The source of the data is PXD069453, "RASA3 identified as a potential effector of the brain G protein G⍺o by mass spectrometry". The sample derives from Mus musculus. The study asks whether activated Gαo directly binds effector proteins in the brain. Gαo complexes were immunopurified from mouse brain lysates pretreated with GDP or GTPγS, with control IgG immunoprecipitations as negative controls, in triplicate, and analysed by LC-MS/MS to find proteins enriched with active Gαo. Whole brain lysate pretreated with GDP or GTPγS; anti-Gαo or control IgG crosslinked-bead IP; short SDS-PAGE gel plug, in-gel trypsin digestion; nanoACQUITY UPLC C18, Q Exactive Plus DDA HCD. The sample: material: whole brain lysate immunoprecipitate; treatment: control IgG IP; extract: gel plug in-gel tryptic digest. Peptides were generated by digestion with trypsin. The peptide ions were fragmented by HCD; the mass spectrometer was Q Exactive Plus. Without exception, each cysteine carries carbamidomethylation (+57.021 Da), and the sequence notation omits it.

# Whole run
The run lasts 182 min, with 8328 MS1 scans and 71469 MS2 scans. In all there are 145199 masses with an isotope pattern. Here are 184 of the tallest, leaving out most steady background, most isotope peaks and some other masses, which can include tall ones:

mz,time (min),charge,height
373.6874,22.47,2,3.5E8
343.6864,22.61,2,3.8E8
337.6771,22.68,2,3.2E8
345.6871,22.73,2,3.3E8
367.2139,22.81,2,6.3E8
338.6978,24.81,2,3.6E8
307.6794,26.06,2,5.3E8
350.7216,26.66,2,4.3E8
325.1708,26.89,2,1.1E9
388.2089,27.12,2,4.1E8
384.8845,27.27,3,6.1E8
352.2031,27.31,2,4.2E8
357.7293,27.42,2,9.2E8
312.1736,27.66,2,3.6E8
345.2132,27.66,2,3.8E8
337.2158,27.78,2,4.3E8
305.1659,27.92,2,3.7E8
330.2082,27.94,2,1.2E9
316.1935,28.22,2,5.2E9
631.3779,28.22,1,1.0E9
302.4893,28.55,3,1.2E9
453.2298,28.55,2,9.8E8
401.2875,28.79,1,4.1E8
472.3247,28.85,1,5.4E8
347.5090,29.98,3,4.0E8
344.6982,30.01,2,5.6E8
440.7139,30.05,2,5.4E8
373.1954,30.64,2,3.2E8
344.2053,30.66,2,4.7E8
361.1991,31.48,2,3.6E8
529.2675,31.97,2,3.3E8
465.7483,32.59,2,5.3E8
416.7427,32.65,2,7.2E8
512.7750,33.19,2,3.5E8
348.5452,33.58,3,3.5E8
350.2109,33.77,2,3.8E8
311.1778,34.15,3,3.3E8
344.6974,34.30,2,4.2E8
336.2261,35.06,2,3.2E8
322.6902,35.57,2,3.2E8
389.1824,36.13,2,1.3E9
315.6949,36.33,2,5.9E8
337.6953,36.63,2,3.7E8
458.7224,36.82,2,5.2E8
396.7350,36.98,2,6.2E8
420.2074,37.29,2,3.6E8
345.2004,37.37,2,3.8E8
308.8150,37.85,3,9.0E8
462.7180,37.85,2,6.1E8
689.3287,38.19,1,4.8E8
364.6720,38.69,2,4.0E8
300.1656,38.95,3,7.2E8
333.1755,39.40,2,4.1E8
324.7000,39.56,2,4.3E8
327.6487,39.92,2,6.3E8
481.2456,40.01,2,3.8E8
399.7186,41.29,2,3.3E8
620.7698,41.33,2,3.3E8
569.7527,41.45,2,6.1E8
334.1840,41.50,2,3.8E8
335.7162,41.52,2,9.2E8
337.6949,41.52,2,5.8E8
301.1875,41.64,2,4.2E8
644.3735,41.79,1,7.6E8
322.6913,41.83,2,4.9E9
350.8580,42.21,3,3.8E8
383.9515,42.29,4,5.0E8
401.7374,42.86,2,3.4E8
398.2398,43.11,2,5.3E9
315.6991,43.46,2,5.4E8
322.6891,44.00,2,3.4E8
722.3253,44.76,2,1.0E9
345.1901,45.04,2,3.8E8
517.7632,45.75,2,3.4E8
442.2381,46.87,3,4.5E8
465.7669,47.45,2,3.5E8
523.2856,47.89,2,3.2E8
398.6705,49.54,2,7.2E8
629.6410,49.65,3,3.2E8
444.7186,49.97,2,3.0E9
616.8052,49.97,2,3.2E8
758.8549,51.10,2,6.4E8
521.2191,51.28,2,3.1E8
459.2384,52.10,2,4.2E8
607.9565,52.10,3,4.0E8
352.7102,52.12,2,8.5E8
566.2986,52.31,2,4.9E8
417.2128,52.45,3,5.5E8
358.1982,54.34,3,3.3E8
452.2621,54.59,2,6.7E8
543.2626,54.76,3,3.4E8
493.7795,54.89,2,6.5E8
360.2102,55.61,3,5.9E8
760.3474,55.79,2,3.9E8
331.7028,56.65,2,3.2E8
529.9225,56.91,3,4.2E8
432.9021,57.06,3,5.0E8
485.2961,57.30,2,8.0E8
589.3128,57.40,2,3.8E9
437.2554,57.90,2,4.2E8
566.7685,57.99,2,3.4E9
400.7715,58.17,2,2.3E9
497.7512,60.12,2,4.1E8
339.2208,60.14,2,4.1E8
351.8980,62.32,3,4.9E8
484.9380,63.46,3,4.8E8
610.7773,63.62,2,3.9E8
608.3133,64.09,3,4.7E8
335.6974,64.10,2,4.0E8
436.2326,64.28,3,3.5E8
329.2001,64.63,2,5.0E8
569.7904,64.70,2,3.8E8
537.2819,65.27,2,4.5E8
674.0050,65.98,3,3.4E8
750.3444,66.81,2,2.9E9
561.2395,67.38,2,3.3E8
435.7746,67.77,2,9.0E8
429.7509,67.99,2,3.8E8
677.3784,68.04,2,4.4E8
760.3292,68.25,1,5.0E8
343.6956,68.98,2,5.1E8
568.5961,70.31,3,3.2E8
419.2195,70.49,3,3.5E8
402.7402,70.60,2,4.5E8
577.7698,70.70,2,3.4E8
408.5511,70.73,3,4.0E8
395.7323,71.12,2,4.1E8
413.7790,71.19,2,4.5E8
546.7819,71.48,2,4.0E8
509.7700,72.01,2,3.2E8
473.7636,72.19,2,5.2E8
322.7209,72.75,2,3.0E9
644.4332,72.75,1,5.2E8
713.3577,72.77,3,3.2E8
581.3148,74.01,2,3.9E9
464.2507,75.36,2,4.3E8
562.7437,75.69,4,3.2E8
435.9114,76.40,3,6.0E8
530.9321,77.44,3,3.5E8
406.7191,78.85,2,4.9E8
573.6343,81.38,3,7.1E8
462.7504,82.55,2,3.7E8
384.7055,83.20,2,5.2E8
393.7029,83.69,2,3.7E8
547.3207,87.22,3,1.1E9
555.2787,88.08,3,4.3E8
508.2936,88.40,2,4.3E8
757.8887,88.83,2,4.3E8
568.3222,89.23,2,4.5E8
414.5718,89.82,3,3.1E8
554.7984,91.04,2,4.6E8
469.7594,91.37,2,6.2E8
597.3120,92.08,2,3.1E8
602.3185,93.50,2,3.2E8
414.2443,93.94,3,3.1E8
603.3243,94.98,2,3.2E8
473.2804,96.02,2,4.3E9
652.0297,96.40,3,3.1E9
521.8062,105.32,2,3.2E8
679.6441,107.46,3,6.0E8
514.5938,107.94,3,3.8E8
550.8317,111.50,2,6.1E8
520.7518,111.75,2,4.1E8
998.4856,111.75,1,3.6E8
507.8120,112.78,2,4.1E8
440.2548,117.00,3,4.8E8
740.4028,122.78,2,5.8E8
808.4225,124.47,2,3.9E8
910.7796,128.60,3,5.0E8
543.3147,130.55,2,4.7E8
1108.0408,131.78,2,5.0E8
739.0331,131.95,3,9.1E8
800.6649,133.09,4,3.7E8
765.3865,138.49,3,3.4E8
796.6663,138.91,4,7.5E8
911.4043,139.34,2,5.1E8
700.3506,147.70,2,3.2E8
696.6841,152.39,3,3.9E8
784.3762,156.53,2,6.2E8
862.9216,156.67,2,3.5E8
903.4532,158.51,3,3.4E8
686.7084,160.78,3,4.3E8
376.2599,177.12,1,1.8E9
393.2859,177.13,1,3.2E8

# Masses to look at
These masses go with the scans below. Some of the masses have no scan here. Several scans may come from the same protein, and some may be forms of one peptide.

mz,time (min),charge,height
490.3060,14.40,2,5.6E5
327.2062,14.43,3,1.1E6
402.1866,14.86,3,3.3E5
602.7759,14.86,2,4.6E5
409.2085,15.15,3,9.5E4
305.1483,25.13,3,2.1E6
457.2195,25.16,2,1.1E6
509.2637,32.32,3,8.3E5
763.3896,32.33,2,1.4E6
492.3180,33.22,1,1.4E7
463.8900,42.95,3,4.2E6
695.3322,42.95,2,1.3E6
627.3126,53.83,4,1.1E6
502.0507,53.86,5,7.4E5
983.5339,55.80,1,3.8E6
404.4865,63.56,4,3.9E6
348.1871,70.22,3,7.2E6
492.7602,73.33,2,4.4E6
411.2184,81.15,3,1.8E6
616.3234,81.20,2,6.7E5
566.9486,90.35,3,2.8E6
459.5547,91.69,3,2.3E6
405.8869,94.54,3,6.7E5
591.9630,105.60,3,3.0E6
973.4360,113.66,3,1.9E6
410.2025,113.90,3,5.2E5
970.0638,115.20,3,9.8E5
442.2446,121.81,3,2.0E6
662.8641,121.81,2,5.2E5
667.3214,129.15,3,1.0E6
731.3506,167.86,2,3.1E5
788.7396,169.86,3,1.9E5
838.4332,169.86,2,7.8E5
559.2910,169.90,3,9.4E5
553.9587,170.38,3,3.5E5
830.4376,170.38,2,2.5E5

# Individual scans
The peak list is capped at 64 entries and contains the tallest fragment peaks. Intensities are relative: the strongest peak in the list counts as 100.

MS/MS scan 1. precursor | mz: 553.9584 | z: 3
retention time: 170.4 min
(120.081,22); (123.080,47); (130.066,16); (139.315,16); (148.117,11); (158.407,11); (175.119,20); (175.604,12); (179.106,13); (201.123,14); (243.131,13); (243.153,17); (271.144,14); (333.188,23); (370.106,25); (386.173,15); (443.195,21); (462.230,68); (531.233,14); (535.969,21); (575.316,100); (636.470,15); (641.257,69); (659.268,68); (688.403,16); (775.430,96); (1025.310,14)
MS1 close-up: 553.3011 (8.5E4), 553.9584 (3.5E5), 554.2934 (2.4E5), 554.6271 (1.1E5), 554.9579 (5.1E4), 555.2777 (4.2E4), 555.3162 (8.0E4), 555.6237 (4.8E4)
Marked peaks: 175.119: y1; 201.123: internal LS; 243.153: a2; 271.144: b2; 333.188: y3; 386.173: b3; 443.195: b4; 462.230: y4; 575.316: y5; 641.257: b6-H2O; 659.268: b6; 688.403: y6; 775.430: y7
Peptide: (+26.02)-LMDGSEILSLLESAR
Reliability: highly likely

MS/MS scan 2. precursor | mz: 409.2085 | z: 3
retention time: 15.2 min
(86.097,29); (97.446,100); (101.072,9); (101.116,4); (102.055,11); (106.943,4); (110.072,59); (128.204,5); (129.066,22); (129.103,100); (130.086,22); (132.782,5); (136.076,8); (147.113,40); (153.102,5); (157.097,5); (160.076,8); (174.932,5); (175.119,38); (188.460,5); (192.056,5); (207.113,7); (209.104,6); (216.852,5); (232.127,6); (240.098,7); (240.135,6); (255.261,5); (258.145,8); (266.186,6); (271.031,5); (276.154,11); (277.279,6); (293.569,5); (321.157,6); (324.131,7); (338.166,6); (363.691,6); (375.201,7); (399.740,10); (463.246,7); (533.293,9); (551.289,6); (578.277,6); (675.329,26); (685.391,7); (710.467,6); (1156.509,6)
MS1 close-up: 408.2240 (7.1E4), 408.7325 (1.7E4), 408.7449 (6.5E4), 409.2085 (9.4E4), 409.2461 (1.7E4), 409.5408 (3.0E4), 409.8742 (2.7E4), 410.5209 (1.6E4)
Marked peaks: 110.072: imm H; 129.103: y1-H2O; 130.086: y1-NH3; 147.113: y1; 232.127: y3 2+; 276.154: b5 2+; 324.131: internal HAD; 338.166: y5 2+; 463.246: y3; 533.293: b5-H2O; 551.289: b5; 578.277: y4; 675.329: y5
Peptide: KVHADPDCRK
Reliability: highly likely

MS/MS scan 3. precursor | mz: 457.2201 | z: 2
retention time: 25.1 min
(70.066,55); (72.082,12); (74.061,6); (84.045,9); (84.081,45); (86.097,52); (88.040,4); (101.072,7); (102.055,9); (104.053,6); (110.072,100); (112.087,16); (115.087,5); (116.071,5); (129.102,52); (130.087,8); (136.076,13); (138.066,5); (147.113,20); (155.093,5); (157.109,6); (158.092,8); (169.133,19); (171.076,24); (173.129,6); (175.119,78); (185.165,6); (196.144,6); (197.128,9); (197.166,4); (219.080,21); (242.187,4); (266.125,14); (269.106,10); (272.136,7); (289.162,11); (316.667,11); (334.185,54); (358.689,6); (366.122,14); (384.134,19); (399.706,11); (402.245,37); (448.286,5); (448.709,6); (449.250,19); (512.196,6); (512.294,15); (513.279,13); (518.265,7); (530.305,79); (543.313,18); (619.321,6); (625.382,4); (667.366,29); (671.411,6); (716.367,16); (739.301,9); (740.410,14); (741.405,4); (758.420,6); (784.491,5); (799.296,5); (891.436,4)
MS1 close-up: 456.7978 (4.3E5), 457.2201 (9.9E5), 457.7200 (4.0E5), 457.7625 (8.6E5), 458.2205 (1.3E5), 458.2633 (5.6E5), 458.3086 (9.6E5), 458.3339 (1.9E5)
Marked peaks: 84.045: imm Q-NH3; 86.097: imm L/I; 88.040: a1; 101.072: imm Q; 104.053: imm M; 110.072: imm H; 112.087: imm R-NH3; 157.109: y1-H2O; 158.092: y1-NH3; 175.119: y1; 219.080: a2; 266.125: internal HQ; 269.106: internal MH; 272.136: y2-NH3; 289.162: y2; 334.185: y5 2+; 366.122: b3-H2O; 384.134: b3; 399.706: y6 2+; 402.245: y3; 448.709: precursor-NH3 2+; 512.196: b4; 512.294: y4-H2O; 513.279: y4-NH3; 530.305: y4; 667.366: y5
Peptide: DMHQINR
Reliability: almost certain

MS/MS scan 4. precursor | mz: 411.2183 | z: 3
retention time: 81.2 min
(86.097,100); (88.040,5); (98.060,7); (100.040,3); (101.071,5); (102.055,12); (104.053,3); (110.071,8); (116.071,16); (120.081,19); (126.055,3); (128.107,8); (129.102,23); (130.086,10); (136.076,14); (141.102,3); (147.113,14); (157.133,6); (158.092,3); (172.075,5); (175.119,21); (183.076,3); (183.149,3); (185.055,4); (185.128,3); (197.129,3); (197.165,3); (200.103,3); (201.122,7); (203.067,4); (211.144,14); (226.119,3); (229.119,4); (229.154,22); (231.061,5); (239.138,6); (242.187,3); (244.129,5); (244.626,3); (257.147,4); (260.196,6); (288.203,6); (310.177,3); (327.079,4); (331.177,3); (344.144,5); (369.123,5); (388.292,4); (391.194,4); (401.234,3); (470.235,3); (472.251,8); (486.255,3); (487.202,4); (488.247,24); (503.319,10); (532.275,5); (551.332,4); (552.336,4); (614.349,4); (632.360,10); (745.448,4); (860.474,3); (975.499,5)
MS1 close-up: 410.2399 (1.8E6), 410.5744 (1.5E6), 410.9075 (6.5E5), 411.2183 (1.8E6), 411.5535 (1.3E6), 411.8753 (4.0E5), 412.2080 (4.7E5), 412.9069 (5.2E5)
Marked peaks: 86.097: imm L/I; 88.040: imm D; 102.055: imm E; 116.071: a1; 129.102: y1-H2O; 130.086: y1-NH3; 147.113: y1; 201.122: internal ID-CO; 203.067: internal DD-CO; 229.119: internal ID; 229.154: a2; 231.061: internal DD; 239.138: b2-H2O; 242.187: y2-H2O; 244.129: internal DK; 257.147: b2; 260.196: y2; 344.144: internal IDD; 388.292: y3; 486.255: internal LEDK; 487.202: b4; 488.247: y8 2+; 503.319: y4; 614.349: y5-H2O; 632.360: y5; 745.448: y6; 860.474: y7; 975.499: y8
Peptide: (+42.01)-TIDDLEDKLK
Reliability: highly likely

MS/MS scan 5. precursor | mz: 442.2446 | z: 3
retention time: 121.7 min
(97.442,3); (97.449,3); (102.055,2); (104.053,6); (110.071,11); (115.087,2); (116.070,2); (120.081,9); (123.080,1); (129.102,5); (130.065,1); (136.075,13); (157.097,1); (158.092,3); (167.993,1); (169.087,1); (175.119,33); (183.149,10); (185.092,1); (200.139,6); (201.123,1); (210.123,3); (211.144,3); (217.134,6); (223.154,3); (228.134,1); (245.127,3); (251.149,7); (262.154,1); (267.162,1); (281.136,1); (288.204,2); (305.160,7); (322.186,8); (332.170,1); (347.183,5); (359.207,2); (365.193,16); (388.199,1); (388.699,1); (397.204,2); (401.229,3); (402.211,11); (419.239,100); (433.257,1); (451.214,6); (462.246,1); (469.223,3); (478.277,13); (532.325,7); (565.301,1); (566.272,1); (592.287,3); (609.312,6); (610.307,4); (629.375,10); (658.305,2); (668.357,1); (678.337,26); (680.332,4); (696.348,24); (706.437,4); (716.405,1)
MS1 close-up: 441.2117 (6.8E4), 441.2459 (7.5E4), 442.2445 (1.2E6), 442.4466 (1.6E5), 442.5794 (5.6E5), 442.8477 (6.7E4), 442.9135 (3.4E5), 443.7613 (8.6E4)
Marked peaks: 104.053: imm M; 110.071: imm H; 120.081: imm F; 157.097: internal SP-CO; 158.092: y1-NH3; 175.119: y1; 183.149: internal PL-CO; 185.092: internal SP; 200.139: a2; 210.123: y3 2+; 211.144: internal PL; 217.134: internal PF-CO; 223.154: internal IH-CO; 228.134: b2; 245.127: internal PF; 251.149: internal IH; 305.160: b5 2+; 322.186: y2; 347.183: b3-H2O; 365.193: b3; 388.199: b7-H2O 2+; 397.204: b7 2+; 401.229: y3-H2O; 402.211: y3-NH3; 419.239: y3; 469.223: internal HLMS; 478.277: b4; 532.325: y4; 592.287: b5-NH3; 609.312: b5; 629.375: y5; 668.357: a6; 678.337: b6-H2O; 696.348: b6; 716.405: y6
Peptide: NIHLMSPLPFR
Reliability: almost certain

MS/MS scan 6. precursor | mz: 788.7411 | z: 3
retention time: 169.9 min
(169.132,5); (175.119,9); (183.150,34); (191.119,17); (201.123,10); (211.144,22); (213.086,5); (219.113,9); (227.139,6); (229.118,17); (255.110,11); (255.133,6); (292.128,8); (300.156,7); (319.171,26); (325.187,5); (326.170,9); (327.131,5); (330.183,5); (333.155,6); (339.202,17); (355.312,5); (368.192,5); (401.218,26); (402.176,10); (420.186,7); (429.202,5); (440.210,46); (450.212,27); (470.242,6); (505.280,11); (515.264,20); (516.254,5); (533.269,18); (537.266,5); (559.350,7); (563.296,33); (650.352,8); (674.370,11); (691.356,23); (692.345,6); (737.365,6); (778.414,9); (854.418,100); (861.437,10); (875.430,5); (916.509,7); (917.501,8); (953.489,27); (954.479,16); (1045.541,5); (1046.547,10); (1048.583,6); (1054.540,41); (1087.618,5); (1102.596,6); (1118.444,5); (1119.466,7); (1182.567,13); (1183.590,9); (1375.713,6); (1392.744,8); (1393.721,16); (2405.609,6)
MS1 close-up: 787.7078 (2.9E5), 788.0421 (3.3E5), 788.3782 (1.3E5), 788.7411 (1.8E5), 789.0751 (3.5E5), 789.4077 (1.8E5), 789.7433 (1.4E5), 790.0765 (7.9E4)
Marked peaks: 175.119: y1; 183.150: internal LP-CO; 191.119: a2; 201.123: internal SL; 211.144: internal LP; 213.086: internal DP; 219.113: b2; 292.128: internal YQ; 319.171: y3; 325.187: internal PIN; 326.170: internal DPL; 327.131: internal NDP; 333.155: b3; 339.202: internal PLQ; 402.176: b4-H2O; 420.186: b4; 440.210: internal PIND; 450.212: y4; 505.280: a5; 515.264: b5-H2O; 533.269: b5; 537.266: internal PINDP; 563.296: y5; 650.352: internal PINDPL; 691.356: y6; 854.418: y7; 953.489: y8; 954.479: b9-H2O; 1054.540: y9; 1375.713: y12-NH3; 1392.744: y12; 1393.721: b13-H2O
Peptide: FANSLPINDPLQTVYQLMSGR
Reliability: almost certain

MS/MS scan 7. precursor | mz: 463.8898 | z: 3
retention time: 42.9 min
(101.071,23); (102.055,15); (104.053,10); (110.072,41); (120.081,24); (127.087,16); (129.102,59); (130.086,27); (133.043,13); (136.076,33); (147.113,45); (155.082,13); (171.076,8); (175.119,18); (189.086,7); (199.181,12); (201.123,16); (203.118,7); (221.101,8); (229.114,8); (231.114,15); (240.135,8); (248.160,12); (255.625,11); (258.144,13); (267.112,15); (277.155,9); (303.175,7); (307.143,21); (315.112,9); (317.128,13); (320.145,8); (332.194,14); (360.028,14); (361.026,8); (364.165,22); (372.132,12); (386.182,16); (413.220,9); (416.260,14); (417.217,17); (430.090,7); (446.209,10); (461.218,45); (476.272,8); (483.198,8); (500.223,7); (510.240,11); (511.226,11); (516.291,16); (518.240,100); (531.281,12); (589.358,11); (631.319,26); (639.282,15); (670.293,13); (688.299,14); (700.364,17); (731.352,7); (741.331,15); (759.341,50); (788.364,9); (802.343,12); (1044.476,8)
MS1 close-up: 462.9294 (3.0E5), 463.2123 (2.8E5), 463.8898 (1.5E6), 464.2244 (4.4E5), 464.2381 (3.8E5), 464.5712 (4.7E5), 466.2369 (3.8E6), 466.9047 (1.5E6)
Marked peaks: 110.072: imm H; 120.081: imm F; 127.087: internal GP-CO; 129.102: y1-H2O; 130.086: y1-NH3; 133.043: imm C(cam); 147.113: y1; 155.082: internal GP; 171.076: internal TS-H2O; 189.086: internal TS; 231.114: y4 2+; 307.143: y2; 315.112: internal PGC; 364.165: y3; 372.132: internal GPGC; 386.182: b3; 461.218: y4; 518.240: y5; 631.319: y6; 670.293: b6-H2O; 688.299: b6; 731.352: a7; 741.331: b7-H2O; 759.341: b7
Peptide: TFHTSNALGPGCK
Reliability: almost certain

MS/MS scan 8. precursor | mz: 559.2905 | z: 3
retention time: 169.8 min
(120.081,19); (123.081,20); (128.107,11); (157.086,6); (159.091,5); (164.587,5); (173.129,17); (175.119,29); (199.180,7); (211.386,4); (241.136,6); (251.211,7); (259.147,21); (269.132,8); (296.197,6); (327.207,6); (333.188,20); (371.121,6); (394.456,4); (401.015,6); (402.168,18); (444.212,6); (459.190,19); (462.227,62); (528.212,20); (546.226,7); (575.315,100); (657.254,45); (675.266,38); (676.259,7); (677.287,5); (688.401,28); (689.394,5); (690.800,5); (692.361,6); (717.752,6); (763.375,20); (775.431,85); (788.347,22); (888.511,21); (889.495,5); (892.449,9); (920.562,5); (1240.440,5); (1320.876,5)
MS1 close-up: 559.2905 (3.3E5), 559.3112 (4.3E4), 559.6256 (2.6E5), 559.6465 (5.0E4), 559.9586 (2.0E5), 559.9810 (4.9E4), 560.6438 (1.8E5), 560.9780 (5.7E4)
Relative to scan 1, the neutral mass is about 16.00 Da heavier. Shared peaks include that scan's y1, y3, y4, y5, y6 and y7. Moved by the same mass: that scan's b3 to 402.168, b4 to 459.190, b6 to 675.266.
Marked peaks: 128.107: a1; 175.119: y1; 259.147: a2; 269.132: b2-H2O; 333.188: y3; 402.168: b3; 459.190: b4; 462.227: y4; 528.212: b5-H2O; 546.226: b5; 575.315: y5; 657.254: b6-H2O; 675.266: b6; 688.401: y6; 775.431: y7; 788.347: b7; 888.511: y8
Peptide: (+42.01)-LMDGSEILSLLESAR
Reliability: highly likely

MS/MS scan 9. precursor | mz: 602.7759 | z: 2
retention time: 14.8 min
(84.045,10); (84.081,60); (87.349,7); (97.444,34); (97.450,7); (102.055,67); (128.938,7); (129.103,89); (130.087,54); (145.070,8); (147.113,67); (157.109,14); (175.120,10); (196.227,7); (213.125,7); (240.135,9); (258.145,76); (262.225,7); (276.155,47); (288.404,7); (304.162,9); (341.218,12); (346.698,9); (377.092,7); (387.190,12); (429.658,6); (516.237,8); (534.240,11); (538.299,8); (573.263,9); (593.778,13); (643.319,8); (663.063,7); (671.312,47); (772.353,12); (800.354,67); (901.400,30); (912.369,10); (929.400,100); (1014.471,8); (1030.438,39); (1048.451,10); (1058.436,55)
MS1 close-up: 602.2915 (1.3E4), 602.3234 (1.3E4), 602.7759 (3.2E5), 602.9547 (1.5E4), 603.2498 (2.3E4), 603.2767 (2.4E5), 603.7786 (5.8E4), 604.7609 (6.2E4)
Marked peaks: 84.045: imm E-H2O; 84.081: imm K-NH3; 102.055: imm E; 129.103: y1-H2O; 130.087: y1-NH3; 147.113: y1; 258.145: y2-H2O; 276.155: y2; 387.190: y3-H2O; 516.237: y4-H2O; 534.240: y4; 593.778: precursor-H2O 2+; 643.319: a7; 671.312: b7; 800.354: b8; 901.400: a9; 912.369: b9-NH3; 929.400: b9; 1030.438: y10-H2O; 1048.451: y10; 1058.436: b10
Peptide: RPSSGGEEEEK
Reliability: almost certain

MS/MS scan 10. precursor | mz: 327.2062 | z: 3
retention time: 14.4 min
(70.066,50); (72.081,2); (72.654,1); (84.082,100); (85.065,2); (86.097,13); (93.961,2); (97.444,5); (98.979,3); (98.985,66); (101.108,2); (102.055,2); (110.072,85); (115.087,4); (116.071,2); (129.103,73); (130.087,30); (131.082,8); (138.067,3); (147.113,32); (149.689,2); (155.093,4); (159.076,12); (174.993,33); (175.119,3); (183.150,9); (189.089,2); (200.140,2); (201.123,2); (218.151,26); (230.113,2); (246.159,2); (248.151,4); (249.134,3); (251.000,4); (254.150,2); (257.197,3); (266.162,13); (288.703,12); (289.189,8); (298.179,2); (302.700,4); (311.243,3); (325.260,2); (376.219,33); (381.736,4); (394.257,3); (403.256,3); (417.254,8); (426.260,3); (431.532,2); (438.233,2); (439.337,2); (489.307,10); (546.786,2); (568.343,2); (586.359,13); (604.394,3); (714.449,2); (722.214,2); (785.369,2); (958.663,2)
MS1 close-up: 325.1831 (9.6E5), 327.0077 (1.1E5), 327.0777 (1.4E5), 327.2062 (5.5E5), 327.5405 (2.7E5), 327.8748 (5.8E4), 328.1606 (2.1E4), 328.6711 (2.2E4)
Marked peaks: 70.066: imm P; 84.082: imm K-NH3; 86.097: imm L/I; 101.108: imm K; 110.072: imm H; 129.103: y1-H2O; 130.087: y1-NH3; 131.082: internal SA-CO; 147.113: y1; 159.076: internal SA; 200.140: y2-H2O; 201.123: y2-NH3; 218.151: y2; 230.113: internal SAA; 246.159: b4 2+; 248.151: b2-H2O; 249.134: b2-NH3; 257.197: internal KK; 266.162: b2; 289.189: y3; 298.179: internal PLS; 302.700: b5 2+; 376.219: y4; 381.736: b7 2+; 394.257: b3; 417.254: b8 2+; 489.307: y5; 568.343: y6-H2O; 586.359: y6; 604.394: b5; 714.449: y7
Peptide: HKKPLSAAK
Reliability: almost certain

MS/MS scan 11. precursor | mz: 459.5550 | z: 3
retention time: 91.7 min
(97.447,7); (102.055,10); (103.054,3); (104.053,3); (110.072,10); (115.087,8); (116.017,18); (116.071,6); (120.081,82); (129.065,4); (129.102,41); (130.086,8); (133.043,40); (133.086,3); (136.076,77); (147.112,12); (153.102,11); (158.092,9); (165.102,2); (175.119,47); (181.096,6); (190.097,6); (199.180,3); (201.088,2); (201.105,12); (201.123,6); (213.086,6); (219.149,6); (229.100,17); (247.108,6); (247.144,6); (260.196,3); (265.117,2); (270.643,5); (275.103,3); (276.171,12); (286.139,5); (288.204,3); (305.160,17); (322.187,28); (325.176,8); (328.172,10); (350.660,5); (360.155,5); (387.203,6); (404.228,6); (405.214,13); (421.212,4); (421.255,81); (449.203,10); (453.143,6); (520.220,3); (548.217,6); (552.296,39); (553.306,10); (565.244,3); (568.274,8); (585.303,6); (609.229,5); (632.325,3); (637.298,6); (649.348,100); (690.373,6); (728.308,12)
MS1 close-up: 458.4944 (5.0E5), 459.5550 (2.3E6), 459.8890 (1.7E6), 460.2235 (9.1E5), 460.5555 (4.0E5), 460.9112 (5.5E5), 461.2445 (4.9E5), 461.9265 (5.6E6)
Marked peaks: 102.055: imm E; 104.053: imm M; 120.081: imm F; 133.043: imm C(cam); 136.076: imm Y; 158.092: y1-NH3; 175.119: y1; 201.105: internal PM-CO; 219.149: internal VF-CO; 229.100: internal PM; 247.144: internal VF; 276.171: b2; 305.160: y2-NH3; 322.187: y2; 325.176: y5 2+; 387.203: b3-H2O; 404.228: y3-NH3; 405.214: b3; 421.255: y3; 453.143: internal EYC; 552.296: y4; 568.274: b4; 632.325: y5-NH3; 649.348: y5; 728.308: b5
Peptide: FKEYCPMVFR
Reliability: almost certain

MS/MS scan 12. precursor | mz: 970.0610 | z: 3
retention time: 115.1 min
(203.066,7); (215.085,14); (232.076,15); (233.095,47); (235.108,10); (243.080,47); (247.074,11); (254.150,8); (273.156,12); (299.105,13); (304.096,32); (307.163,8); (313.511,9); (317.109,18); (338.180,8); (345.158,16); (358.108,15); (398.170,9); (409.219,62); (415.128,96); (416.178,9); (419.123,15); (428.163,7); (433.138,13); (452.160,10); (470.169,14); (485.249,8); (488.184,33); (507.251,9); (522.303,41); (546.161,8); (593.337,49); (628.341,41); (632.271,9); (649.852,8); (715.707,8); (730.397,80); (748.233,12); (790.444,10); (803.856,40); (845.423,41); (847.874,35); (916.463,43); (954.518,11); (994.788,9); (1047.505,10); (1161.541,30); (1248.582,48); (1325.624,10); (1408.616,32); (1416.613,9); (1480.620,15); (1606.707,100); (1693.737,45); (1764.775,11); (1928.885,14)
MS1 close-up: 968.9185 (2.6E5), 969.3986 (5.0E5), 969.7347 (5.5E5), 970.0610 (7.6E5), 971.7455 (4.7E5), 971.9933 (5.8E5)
Marked peaks: 203.066: internal DS; 233.095: a2; 235.108: internal YA; 243.080: b2-H2O; 247.074: internal MD; 304.096: internal MDG; 317.109: internal DSGG; 358.108: b3-H2O; 409.219: y3; 415.128: b4-H2O; 419.123: internal DGMD; 433.138: b4; 522.303: y4; 593.337: y5; 730.397: y6; 748.233: b7-H2O; 803.856: y14 2+; 845.423: y7; 916.463: y8; 1047.505: y9; 1161.541: y10; 1248.582: y11; 1408.616: y12; 1606.707: y14; 1693.737: y15; 1764.775: y16
Peptide: EMDGMDSGGVYASPTCSNMADHALSFR picked at isotope +2
Reliability: highly likely

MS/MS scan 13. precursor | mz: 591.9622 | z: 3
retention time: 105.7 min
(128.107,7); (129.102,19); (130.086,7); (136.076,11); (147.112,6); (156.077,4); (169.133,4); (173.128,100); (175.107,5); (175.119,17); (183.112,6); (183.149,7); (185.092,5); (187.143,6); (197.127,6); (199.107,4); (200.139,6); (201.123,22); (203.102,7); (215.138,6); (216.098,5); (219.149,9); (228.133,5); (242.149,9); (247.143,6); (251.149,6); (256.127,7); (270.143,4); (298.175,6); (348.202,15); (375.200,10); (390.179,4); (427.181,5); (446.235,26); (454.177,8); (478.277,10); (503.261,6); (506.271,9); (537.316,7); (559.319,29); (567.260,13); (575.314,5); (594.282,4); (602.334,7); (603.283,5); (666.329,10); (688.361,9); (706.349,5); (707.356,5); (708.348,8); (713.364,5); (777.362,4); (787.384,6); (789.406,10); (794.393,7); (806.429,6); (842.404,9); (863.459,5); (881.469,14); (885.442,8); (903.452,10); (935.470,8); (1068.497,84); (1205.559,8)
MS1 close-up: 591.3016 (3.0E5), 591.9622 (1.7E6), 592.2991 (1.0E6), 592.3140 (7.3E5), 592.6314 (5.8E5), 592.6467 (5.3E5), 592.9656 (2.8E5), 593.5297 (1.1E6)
Marked peaks: 136.076: imm Y; 173.128: a2; 175.119: y1; 183.112: b2-H2O; 201.123: b2; 251.149: internal LH; 256.127: internal SAP; 270.143: b3-H2O; 348.202: internal PLH; 594.282: y9-H2O 2+; 603.283: y9 2+; 708.348: y11 2+; 787.384: y13 2+; 842.404: y6; 1068.497: y8; 1205.559: y9
Peptide: SLSAPLHPEFEEVYR
Reliability: highly likely
Probably mixed in: TTLQVDTLNTELAAER [z=3] - 203.102: b2; 375.200: y3; 446.235: y4; 559.319: y5; 688.361: y6; 789.406: y7; 903.452: y8

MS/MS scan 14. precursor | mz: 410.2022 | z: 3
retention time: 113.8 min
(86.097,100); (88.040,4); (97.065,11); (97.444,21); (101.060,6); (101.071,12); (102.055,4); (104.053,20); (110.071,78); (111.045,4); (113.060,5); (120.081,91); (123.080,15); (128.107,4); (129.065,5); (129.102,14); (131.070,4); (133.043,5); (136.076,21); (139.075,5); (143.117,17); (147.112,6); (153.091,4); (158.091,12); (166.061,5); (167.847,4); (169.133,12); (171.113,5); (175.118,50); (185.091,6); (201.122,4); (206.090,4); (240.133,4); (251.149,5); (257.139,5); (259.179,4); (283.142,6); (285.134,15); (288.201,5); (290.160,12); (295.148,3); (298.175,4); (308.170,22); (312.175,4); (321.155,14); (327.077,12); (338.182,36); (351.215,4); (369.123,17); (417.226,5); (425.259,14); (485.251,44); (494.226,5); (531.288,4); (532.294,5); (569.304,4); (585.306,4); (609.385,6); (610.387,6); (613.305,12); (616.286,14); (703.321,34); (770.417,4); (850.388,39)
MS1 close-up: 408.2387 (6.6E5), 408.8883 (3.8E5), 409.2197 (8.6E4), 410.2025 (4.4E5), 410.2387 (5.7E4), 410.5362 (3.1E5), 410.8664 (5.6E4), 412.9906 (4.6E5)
Marked peaks: 86.097: imm L/I; 101.071: a2; 104.053: imm M; 110.071: imm H; 120.081: imm F; 129.065: b2; 136.076: imm Y; 143.117: internal GL-CO; 158.091: y1-NH3; 171.113: internal GL; 175.118: y1; 251.149: internal LH; 257.139: internal HF-CO; 285.134: internal HF; 308.170: internal GLH; 321.155: y2-NH3; 338.182: y2; 485.251: y3; 494.226: y7 2+; 613.305: b6; 616.286: y4; 703.321: y5; 850.388: y6
Peptide: AGLHFSMFYR
Reliability: almost certain

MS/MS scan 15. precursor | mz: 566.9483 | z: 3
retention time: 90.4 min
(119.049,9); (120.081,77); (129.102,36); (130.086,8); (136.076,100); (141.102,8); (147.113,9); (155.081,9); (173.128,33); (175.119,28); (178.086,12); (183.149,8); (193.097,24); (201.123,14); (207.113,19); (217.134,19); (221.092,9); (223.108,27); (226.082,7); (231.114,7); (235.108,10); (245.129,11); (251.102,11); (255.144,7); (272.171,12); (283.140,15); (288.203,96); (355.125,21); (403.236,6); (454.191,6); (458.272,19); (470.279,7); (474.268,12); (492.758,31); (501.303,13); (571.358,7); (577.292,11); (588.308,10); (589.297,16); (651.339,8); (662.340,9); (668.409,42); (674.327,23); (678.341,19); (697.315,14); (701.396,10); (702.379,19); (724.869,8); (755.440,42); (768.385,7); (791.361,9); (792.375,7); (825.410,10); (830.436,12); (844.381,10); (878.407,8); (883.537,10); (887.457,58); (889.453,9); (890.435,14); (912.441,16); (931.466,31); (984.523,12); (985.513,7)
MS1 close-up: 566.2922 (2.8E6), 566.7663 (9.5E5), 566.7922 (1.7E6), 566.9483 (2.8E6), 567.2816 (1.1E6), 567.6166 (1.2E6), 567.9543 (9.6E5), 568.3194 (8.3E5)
Marked peaks: 120.081: imm F; 136.076: imm Y; 175.119: y1; 223.108: a2; 251.102: b2; 255.144: y2-NH3; 272.171: y2; 458.272: y4; 571.358: y5; 651.339: y12 2+; 668.409: y6; 724.869: y13 2+; 755.440: y7; 768.385: y14 2+; 883.537: y8
Peptide: YSFSDDTKSPLSVPR
Reliability: almost certain

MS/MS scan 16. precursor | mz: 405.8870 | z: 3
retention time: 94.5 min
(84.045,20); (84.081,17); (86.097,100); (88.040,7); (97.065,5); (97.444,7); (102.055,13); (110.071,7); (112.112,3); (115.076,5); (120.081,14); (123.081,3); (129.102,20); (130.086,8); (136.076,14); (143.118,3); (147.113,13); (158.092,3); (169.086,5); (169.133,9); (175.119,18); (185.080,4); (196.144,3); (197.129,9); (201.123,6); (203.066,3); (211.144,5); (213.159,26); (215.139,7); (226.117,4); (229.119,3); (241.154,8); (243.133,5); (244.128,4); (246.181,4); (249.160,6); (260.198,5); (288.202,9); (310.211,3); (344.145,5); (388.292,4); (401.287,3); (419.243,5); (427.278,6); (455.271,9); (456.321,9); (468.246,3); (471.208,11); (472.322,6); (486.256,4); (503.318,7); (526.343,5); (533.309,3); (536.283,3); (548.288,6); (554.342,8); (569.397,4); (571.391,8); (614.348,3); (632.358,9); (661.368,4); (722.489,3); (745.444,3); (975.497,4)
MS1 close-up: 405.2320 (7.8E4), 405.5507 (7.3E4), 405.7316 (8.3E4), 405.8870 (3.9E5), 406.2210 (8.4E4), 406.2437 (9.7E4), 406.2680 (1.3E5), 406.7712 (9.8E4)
Compared with scan 4, this peptide measures about 15.99 Da lighter. Shared peaks include scan 4's y1, y2, y3, y4, y5, y6 and y8. Shifted by that mass: that scan's b2 to 241.154, b4 to 471.208.
Marked peaks: 84.045: imm E-H2O; 84.081: imm K-NH3; 86.097: imm L/I; 88.040: imm D; 102.055: imm E; 129.102: y1-H2O; 130.086: y1-NH3; 147.113: y1; 213.159: a2; 241.154: b2; 260.198: y2; 344.145: internal IDD; 388.292: y3; 471.208: b4; 486.256: internal LEDK; 503.318: y4; 536.283: y9-NH3 2+; 614.348: y5-H2O; 632.358: y5; 745.444: y6; 975.497: y8
Peptide: (+26.02)-TIDDLEDKLK
Reliability: more likely than not

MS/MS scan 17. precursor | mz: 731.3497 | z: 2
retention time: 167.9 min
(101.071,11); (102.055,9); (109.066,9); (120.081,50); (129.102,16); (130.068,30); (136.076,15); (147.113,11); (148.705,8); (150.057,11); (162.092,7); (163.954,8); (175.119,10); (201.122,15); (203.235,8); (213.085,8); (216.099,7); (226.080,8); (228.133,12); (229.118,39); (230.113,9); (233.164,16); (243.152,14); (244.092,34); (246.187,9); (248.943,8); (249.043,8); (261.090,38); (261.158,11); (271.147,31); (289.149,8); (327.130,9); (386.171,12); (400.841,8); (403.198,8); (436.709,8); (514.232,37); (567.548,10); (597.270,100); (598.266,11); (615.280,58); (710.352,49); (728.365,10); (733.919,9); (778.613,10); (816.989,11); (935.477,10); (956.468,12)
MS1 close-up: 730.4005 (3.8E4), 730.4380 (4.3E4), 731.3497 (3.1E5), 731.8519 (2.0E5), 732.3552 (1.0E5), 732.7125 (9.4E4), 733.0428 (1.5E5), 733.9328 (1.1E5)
Marked peaks: 101.071: imm Q; 102.055: imm E; 130.068: a1; 150.057: y1; 201.122: internal LD-CO; 216.099: internal DQ-CO; 228.133: internal LN; 229.118: internal LD; 230.113: internal QT; 243.152: a2; 244.092: internal DQ; 261.090: y2-H2O; 271.147: b2; 386.171: b3; 514.232: b4; 597.270: b5-H2O; 615.280: b5; 710.352: b6-H2O; 728.365: b6; 956.468: b8
Peptide: (+26.02)-MLDQTLLDLNEM
Reliability: highly likely

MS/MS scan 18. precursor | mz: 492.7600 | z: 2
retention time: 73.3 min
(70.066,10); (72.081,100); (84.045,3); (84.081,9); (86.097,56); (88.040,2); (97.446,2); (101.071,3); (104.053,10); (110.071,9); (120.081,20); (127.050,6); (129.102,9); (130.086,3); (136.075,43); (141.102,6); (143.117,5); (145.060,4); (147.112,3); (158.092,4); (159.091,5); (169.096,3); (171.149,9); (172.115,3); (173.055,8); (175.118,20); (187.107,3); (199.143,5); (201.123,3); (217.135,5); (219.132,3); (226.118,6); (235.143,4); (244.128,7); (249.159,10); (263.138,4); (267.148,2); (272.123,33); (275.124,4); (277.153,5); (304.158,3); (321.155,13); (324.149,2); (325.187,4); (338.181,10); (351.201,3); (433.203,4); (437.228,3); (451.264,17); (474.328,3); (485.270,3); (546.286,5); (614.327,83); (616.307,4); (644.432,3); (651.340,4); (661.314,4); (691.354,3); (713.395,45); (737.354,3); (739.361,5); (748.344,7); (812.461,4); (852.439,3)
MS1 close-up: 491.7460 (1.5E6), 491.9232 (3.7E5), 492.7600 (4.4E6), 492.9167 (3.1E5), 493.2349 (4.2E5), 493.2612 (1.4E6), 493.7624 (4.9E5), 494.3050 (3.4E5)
Marked peaks: 72.081: imm V; 86.097: imm L/I; 88.040: imm D; 136.075: imm Y; 145.060: a2; 158.092: y1-NH3; 171.149: internal VV-CO; 173.055: b2; 175.118: y1; 199.143: internal VV; 235.143: internal VY-CO; 244.128: a3; 249.159: internal YI-CO; 263.138: internal VY; 272.123: b3; 277.153: internal YI; 321.155: y2-NH3; 338.181: y2; 451.264: y3; 614.327: y4; 713.395: y5; 812.461: y6
Peptide: GDVVYIYR
Reliability: almost certain

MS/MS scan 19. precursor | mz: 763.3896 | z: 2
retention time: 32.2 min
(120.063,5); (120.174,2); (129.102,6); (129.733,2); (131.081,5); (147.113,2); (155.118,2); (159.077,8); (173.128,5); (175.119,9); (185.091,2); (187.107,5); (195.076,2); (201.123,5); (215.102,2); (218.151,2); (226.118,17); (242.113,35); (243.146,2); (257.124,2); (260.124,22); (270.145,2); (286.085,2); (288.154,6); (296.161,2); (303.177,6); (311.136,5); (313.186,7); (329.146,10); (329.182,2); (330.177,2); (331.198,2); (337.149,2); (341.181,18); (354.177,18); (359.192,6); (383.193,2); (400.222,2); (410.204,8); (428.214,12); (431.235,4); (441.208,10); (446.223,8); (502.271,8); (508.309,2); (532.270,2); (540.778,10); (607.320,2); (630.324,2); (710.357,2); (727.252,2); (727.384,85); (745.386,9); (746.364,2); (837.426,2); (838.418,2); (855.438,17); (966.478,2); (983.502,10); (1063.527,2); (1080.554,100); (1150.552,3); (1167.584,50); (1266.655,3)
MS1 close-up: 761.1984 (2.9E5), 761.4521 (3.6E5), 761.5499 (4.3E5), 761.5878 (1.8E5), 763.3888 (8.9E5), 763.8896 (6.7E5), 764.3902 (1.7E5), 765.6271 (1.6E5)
Marked peaks: 131.081: a2; 159.077: b2; 173.128: internal TV-CO; 175.119: y1; 185.091: internal SP; 187.107: internal VS; 201.123: internal TV; 226.118: internal PQ; 242.113: b3-H2O; 257.124: internal QQ; 260.124: b3; 270.145: internal TVS-H2O; 288.154: internal TVS; 303.177: y2; 331.198: a4; 341.181: b4-H2O; 354.177: internal PQQ; 359.192: b4; 428.214: b5-H2O; 431.235: y3; 441.208: internal SPQQ; 446.223: b5; 502.271: y4; 532.270: y9-NH3 2+; 540.778: y9 2+; 630.324: y5; 710.357: y6-NH3; 727.384: y6; 838.418: y7-NH3; 855.438: y7; 966.478: y8-NH3; 983.502: y8; 1063.527: y9-NH3; 1080.554: y9; 1150.552: y10-NH3; 1167.584: y10; 1266.655: y11
Peptide: SATVSPQQPQAQQR
Reliability: almost certain

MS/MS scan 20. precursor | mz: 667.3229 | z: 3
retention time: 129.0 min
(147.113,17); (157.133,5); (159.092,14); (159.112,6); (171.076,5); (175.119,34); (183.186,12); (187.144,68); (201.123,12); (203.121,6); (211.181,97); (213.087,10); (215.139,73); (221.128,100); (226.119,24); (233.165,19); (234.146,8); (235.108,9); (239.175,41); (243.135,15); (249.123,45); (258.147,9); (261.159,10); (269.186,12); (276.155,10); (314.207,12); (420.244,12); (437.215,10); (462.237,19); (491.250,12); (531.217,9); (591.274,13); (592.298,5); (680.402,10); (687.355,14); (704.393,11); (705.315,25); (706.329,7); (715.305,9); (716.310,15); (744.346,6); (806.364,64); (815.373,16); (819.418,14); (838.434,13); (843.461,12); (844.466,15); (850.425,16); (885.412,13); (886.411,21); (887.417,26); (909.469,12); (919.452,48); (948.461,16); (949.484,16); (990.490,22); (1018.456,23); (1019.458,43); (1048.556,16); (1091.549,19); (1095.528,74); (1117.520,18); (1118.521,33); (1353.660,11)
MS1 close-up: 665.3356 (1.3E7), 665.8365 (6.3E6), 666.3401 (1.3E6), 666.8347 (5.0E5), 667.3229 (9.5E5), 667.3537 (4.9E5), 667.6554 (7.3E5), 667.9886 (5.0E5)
Marked peaks: 147.113: y1; 159.092: imm W; 221.128: a2; 249.123: b2; 258.147: y2-H2O; 276.155: y2; 462.237: y3; 491.250: b4; 531.217: internal TNEW; 591.274: y4; 592.298: b5; 705.315: y5; 806.364: y6; 919.452: y7; 990.490: y8
Peptide: TFLETSTETALTNEWEK
Reliability: almost certain

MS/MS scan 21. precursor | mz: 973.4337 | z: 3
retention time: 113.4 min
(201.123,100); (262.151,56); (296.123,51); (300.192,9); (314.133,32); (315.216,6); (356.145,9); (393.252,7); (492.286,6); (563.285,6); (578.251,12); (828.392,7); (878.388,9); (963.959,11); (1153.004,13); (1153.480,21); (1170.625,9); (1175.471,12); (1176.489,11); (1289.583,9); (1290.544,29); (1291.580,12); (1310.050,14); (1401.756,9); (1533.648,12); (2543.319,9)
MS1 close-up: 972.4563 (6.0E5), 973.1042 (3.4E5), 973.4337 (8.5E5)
Marked peaks: -
Peptide: no confident match

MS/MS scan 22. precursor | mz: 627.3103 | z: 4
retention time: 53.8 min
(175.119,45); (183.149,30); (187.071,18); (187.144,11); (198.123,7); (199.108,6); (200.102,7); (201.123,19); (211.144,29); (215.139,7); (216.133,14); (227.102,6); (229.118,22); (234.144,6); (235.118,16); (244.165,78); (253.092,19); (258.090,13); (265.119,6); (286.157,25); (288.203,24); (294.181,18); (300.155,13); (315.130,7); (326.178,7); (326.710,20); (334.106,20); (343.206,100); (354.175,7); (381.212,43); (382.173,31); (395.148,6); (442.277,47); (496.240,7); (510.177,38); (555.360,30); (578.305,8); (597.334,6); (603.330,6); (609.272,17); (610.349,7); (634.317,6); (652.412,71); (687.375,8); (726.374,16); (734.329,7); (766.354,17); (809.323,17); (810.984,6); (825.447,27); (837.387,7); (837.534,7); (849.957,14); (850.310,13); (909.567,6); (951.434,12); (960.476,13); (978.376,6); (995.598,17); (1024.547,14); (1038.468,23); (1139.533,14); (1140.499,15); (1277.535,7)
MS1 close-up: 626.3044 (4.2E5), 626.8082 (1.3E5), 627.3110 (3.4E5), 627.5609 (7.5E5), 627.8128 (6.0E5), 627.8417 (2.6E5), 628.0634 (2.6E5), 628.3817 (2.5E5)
Marked peaks: 175.119: y1; 187.071: b2; 300.155: b3; 326.178: y3-NH3; 326.710: y6 2+; 343.206: y3; 395.148: internal PCH; 442.277: y4; 510.177: internal PCHD; 555.360: y5; 578.305: internal PHSAGK; 652.412: y6; 809.323: b7; 837.534: y8; 995.598: y10
Peptide: ADLPCHDPQDQPHSAGKPLVPAR
Reliability: almost certain

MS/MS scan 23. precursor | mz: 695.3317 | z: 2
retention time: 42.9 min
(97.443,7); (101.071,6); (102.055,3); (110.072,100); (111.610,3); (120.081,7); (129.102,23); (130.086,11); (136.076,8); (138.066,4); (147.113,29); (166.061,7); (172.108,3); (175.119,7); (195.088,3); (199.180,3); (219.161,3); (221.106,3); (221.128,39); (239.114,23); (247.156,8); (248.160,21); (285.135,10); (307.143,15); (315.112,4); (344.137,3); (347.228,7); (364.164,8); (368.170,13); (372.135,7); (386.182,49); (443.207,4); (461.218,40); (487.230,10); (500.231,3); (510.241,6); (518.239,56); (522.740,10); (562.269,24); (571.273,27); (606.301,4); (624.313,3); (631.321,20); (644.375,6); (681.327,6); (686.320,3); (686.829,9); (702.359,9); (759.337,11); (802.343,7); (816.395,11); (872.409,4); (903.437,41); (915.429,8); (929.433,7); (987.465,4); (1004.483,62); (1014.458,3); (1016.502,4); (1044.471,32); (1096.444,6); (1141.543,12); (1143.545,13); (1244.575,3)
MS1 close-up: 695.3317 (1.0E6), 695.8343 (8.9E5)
The same neutral mass as scan 7, in a different charge state and at about the same time. The peaks in common include that scan's b3, b7, y1, y2, y3, y4, y5 and y6.
Marked peaks: 110.072: imm H; 120.081: imm F; 129.102: y1-H2O; 130.086: y1-NH3; 147.113: y1; 221.128: a2; 239.114: internal HT; 285.135: internal FH; 307.143: y2; 315.112: internal PGC; 364.164: y3; 368.170: b3-H2O; 372.135: internal GPGC; 386.182: b3; 443.207: y4-H2O; 461.218: y4; 487.230: b4; 518.239: y5; 562.269: y11-H2O 2+; 571.273: y11 2+; 631.321: y6; 686.320: precursor-H2O 2+; 702.359: y7; 759.337: b7; 816.395: y8; 903.437: y9; 929.433: b9; 987.465: y10-NH3; 1004.483: y10; 1141.543: y11
Peptide: TFHTSNALGPGCK
Reliability: almost certain

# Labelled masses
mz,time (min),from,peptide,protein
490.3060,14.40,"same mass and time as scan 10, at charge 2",HKKPLSAAK,Sorbs1
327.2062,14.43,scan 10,HKKPLSAAK,Sorbs1
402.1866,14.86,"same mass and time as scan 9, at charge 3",RPSSGGEEEEK,Ccar2
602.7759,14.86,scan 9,RPSSGGEEEEK,Ccar2
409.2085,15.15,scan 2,KVHADPDCRK,Psd
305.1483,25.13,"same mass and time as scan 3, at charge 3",DMHQINR,Sorbs1
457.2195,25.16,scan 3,DMHQINR,Sorbs1
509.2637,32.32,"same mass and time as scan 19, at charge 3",SATVSPQQPQAQQR,Sorbs1
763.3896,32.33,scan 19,SATVSPQQPQAQQR,Sorbs1
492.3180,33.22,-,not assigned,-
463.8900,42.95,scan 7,TFHTSNALGPGCK,Sorbs1
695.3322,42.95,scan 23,TFHTSNALGPGCK,Sorbs1
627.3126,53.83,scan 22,ADLPCHDPQDQPHSAGKPLVPAR,a variant or close relative of Sorbs1
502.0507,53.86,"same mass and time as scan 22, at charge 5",ADLPCHDPQDQPHSAGKPLVPAR,a variant or close relative of Sorbs1
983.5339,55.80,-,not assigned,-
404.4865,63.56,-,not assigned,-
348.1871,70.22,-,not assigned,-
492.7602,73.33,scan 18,GDVVYIYR,Sorbs1
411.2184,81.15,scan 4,(+42.01)-TIDDLEDKLK,Tpm3 (or a close relative)
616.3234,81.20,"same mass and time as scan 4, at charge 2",(+42.01)-TIDDLEDKLK,Tpm3 (or a close relative)
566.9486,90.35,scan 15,YSFSDDTKSPLSVPR,Sorbs1
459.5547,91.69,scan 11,FKEYCPMVFR,Pip4k2b (or a close relative)
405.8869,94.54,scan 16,(+26.02)-TIDDLEDKLK (uncertain),"Tpm3 (or a close relative), if the peptide is right"
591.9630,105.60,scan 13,SLSAPLHPEFEEVYR,Ccdc92
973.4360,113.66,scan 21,not assigned,-
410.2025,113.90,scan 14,AGLHFSMFYR,Sorbs1
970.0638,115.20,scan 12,EMDGMDSGGVYASPTCSNMADHALSFR picked at isotope +2,Sorbs1
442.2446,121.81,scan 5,NIHLMSPLPFR,Sorbs1
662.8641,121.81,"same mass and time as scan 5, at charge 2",NIHLMSPLPFR,Sorbs1
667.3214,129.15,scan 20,TFLETSTETALTNEWEK,Epb41l3
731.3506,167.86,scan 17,(+26.02)-MLDQTLLDLNEM,Tpm3 (or a close relative)
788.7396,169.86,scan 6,FANSLPINDPLQTVYQLMSGR,Sec16a
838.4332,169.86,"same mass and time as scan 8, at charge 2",(+42.01)-LMDGSEILSLLESAR,Epb41l3
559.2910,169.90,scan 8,(+42.01)-LMDGSEILSLLESAR,Epb41l3
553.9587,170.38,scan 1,(+26.02)-LMDGSEILSLLESAR,Epb41l3
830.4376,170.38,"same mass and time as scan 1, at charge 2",(+26.02)-LMDGSEILSLLESAR,Epb41l3

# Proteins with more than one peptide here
- Scans 1, 8 and 20: 2 peptides of Band 4.1-like protein 3 (Epb41l3, Q9WV92). These scans cover residues 580-596 and 631-645 of its 929 residues.
- Scans 3, 5, 7, 10, 12, 14, 15, 18, 19, 22 and 23: 10 peptides of Sorbin and SH3 domain-containing protein 1 (Sorbs1, Q62417) or of its close relatives.
- Scans 4 and 17: 2 peptides of Isoform 2 of Tropomyosin alpha-3 chain (Tpm3, P21107-2). These scans cover residues 216-225 and 237-248 of its 248 residues. Each could also come from a close relative. Scan 16 may belong here too.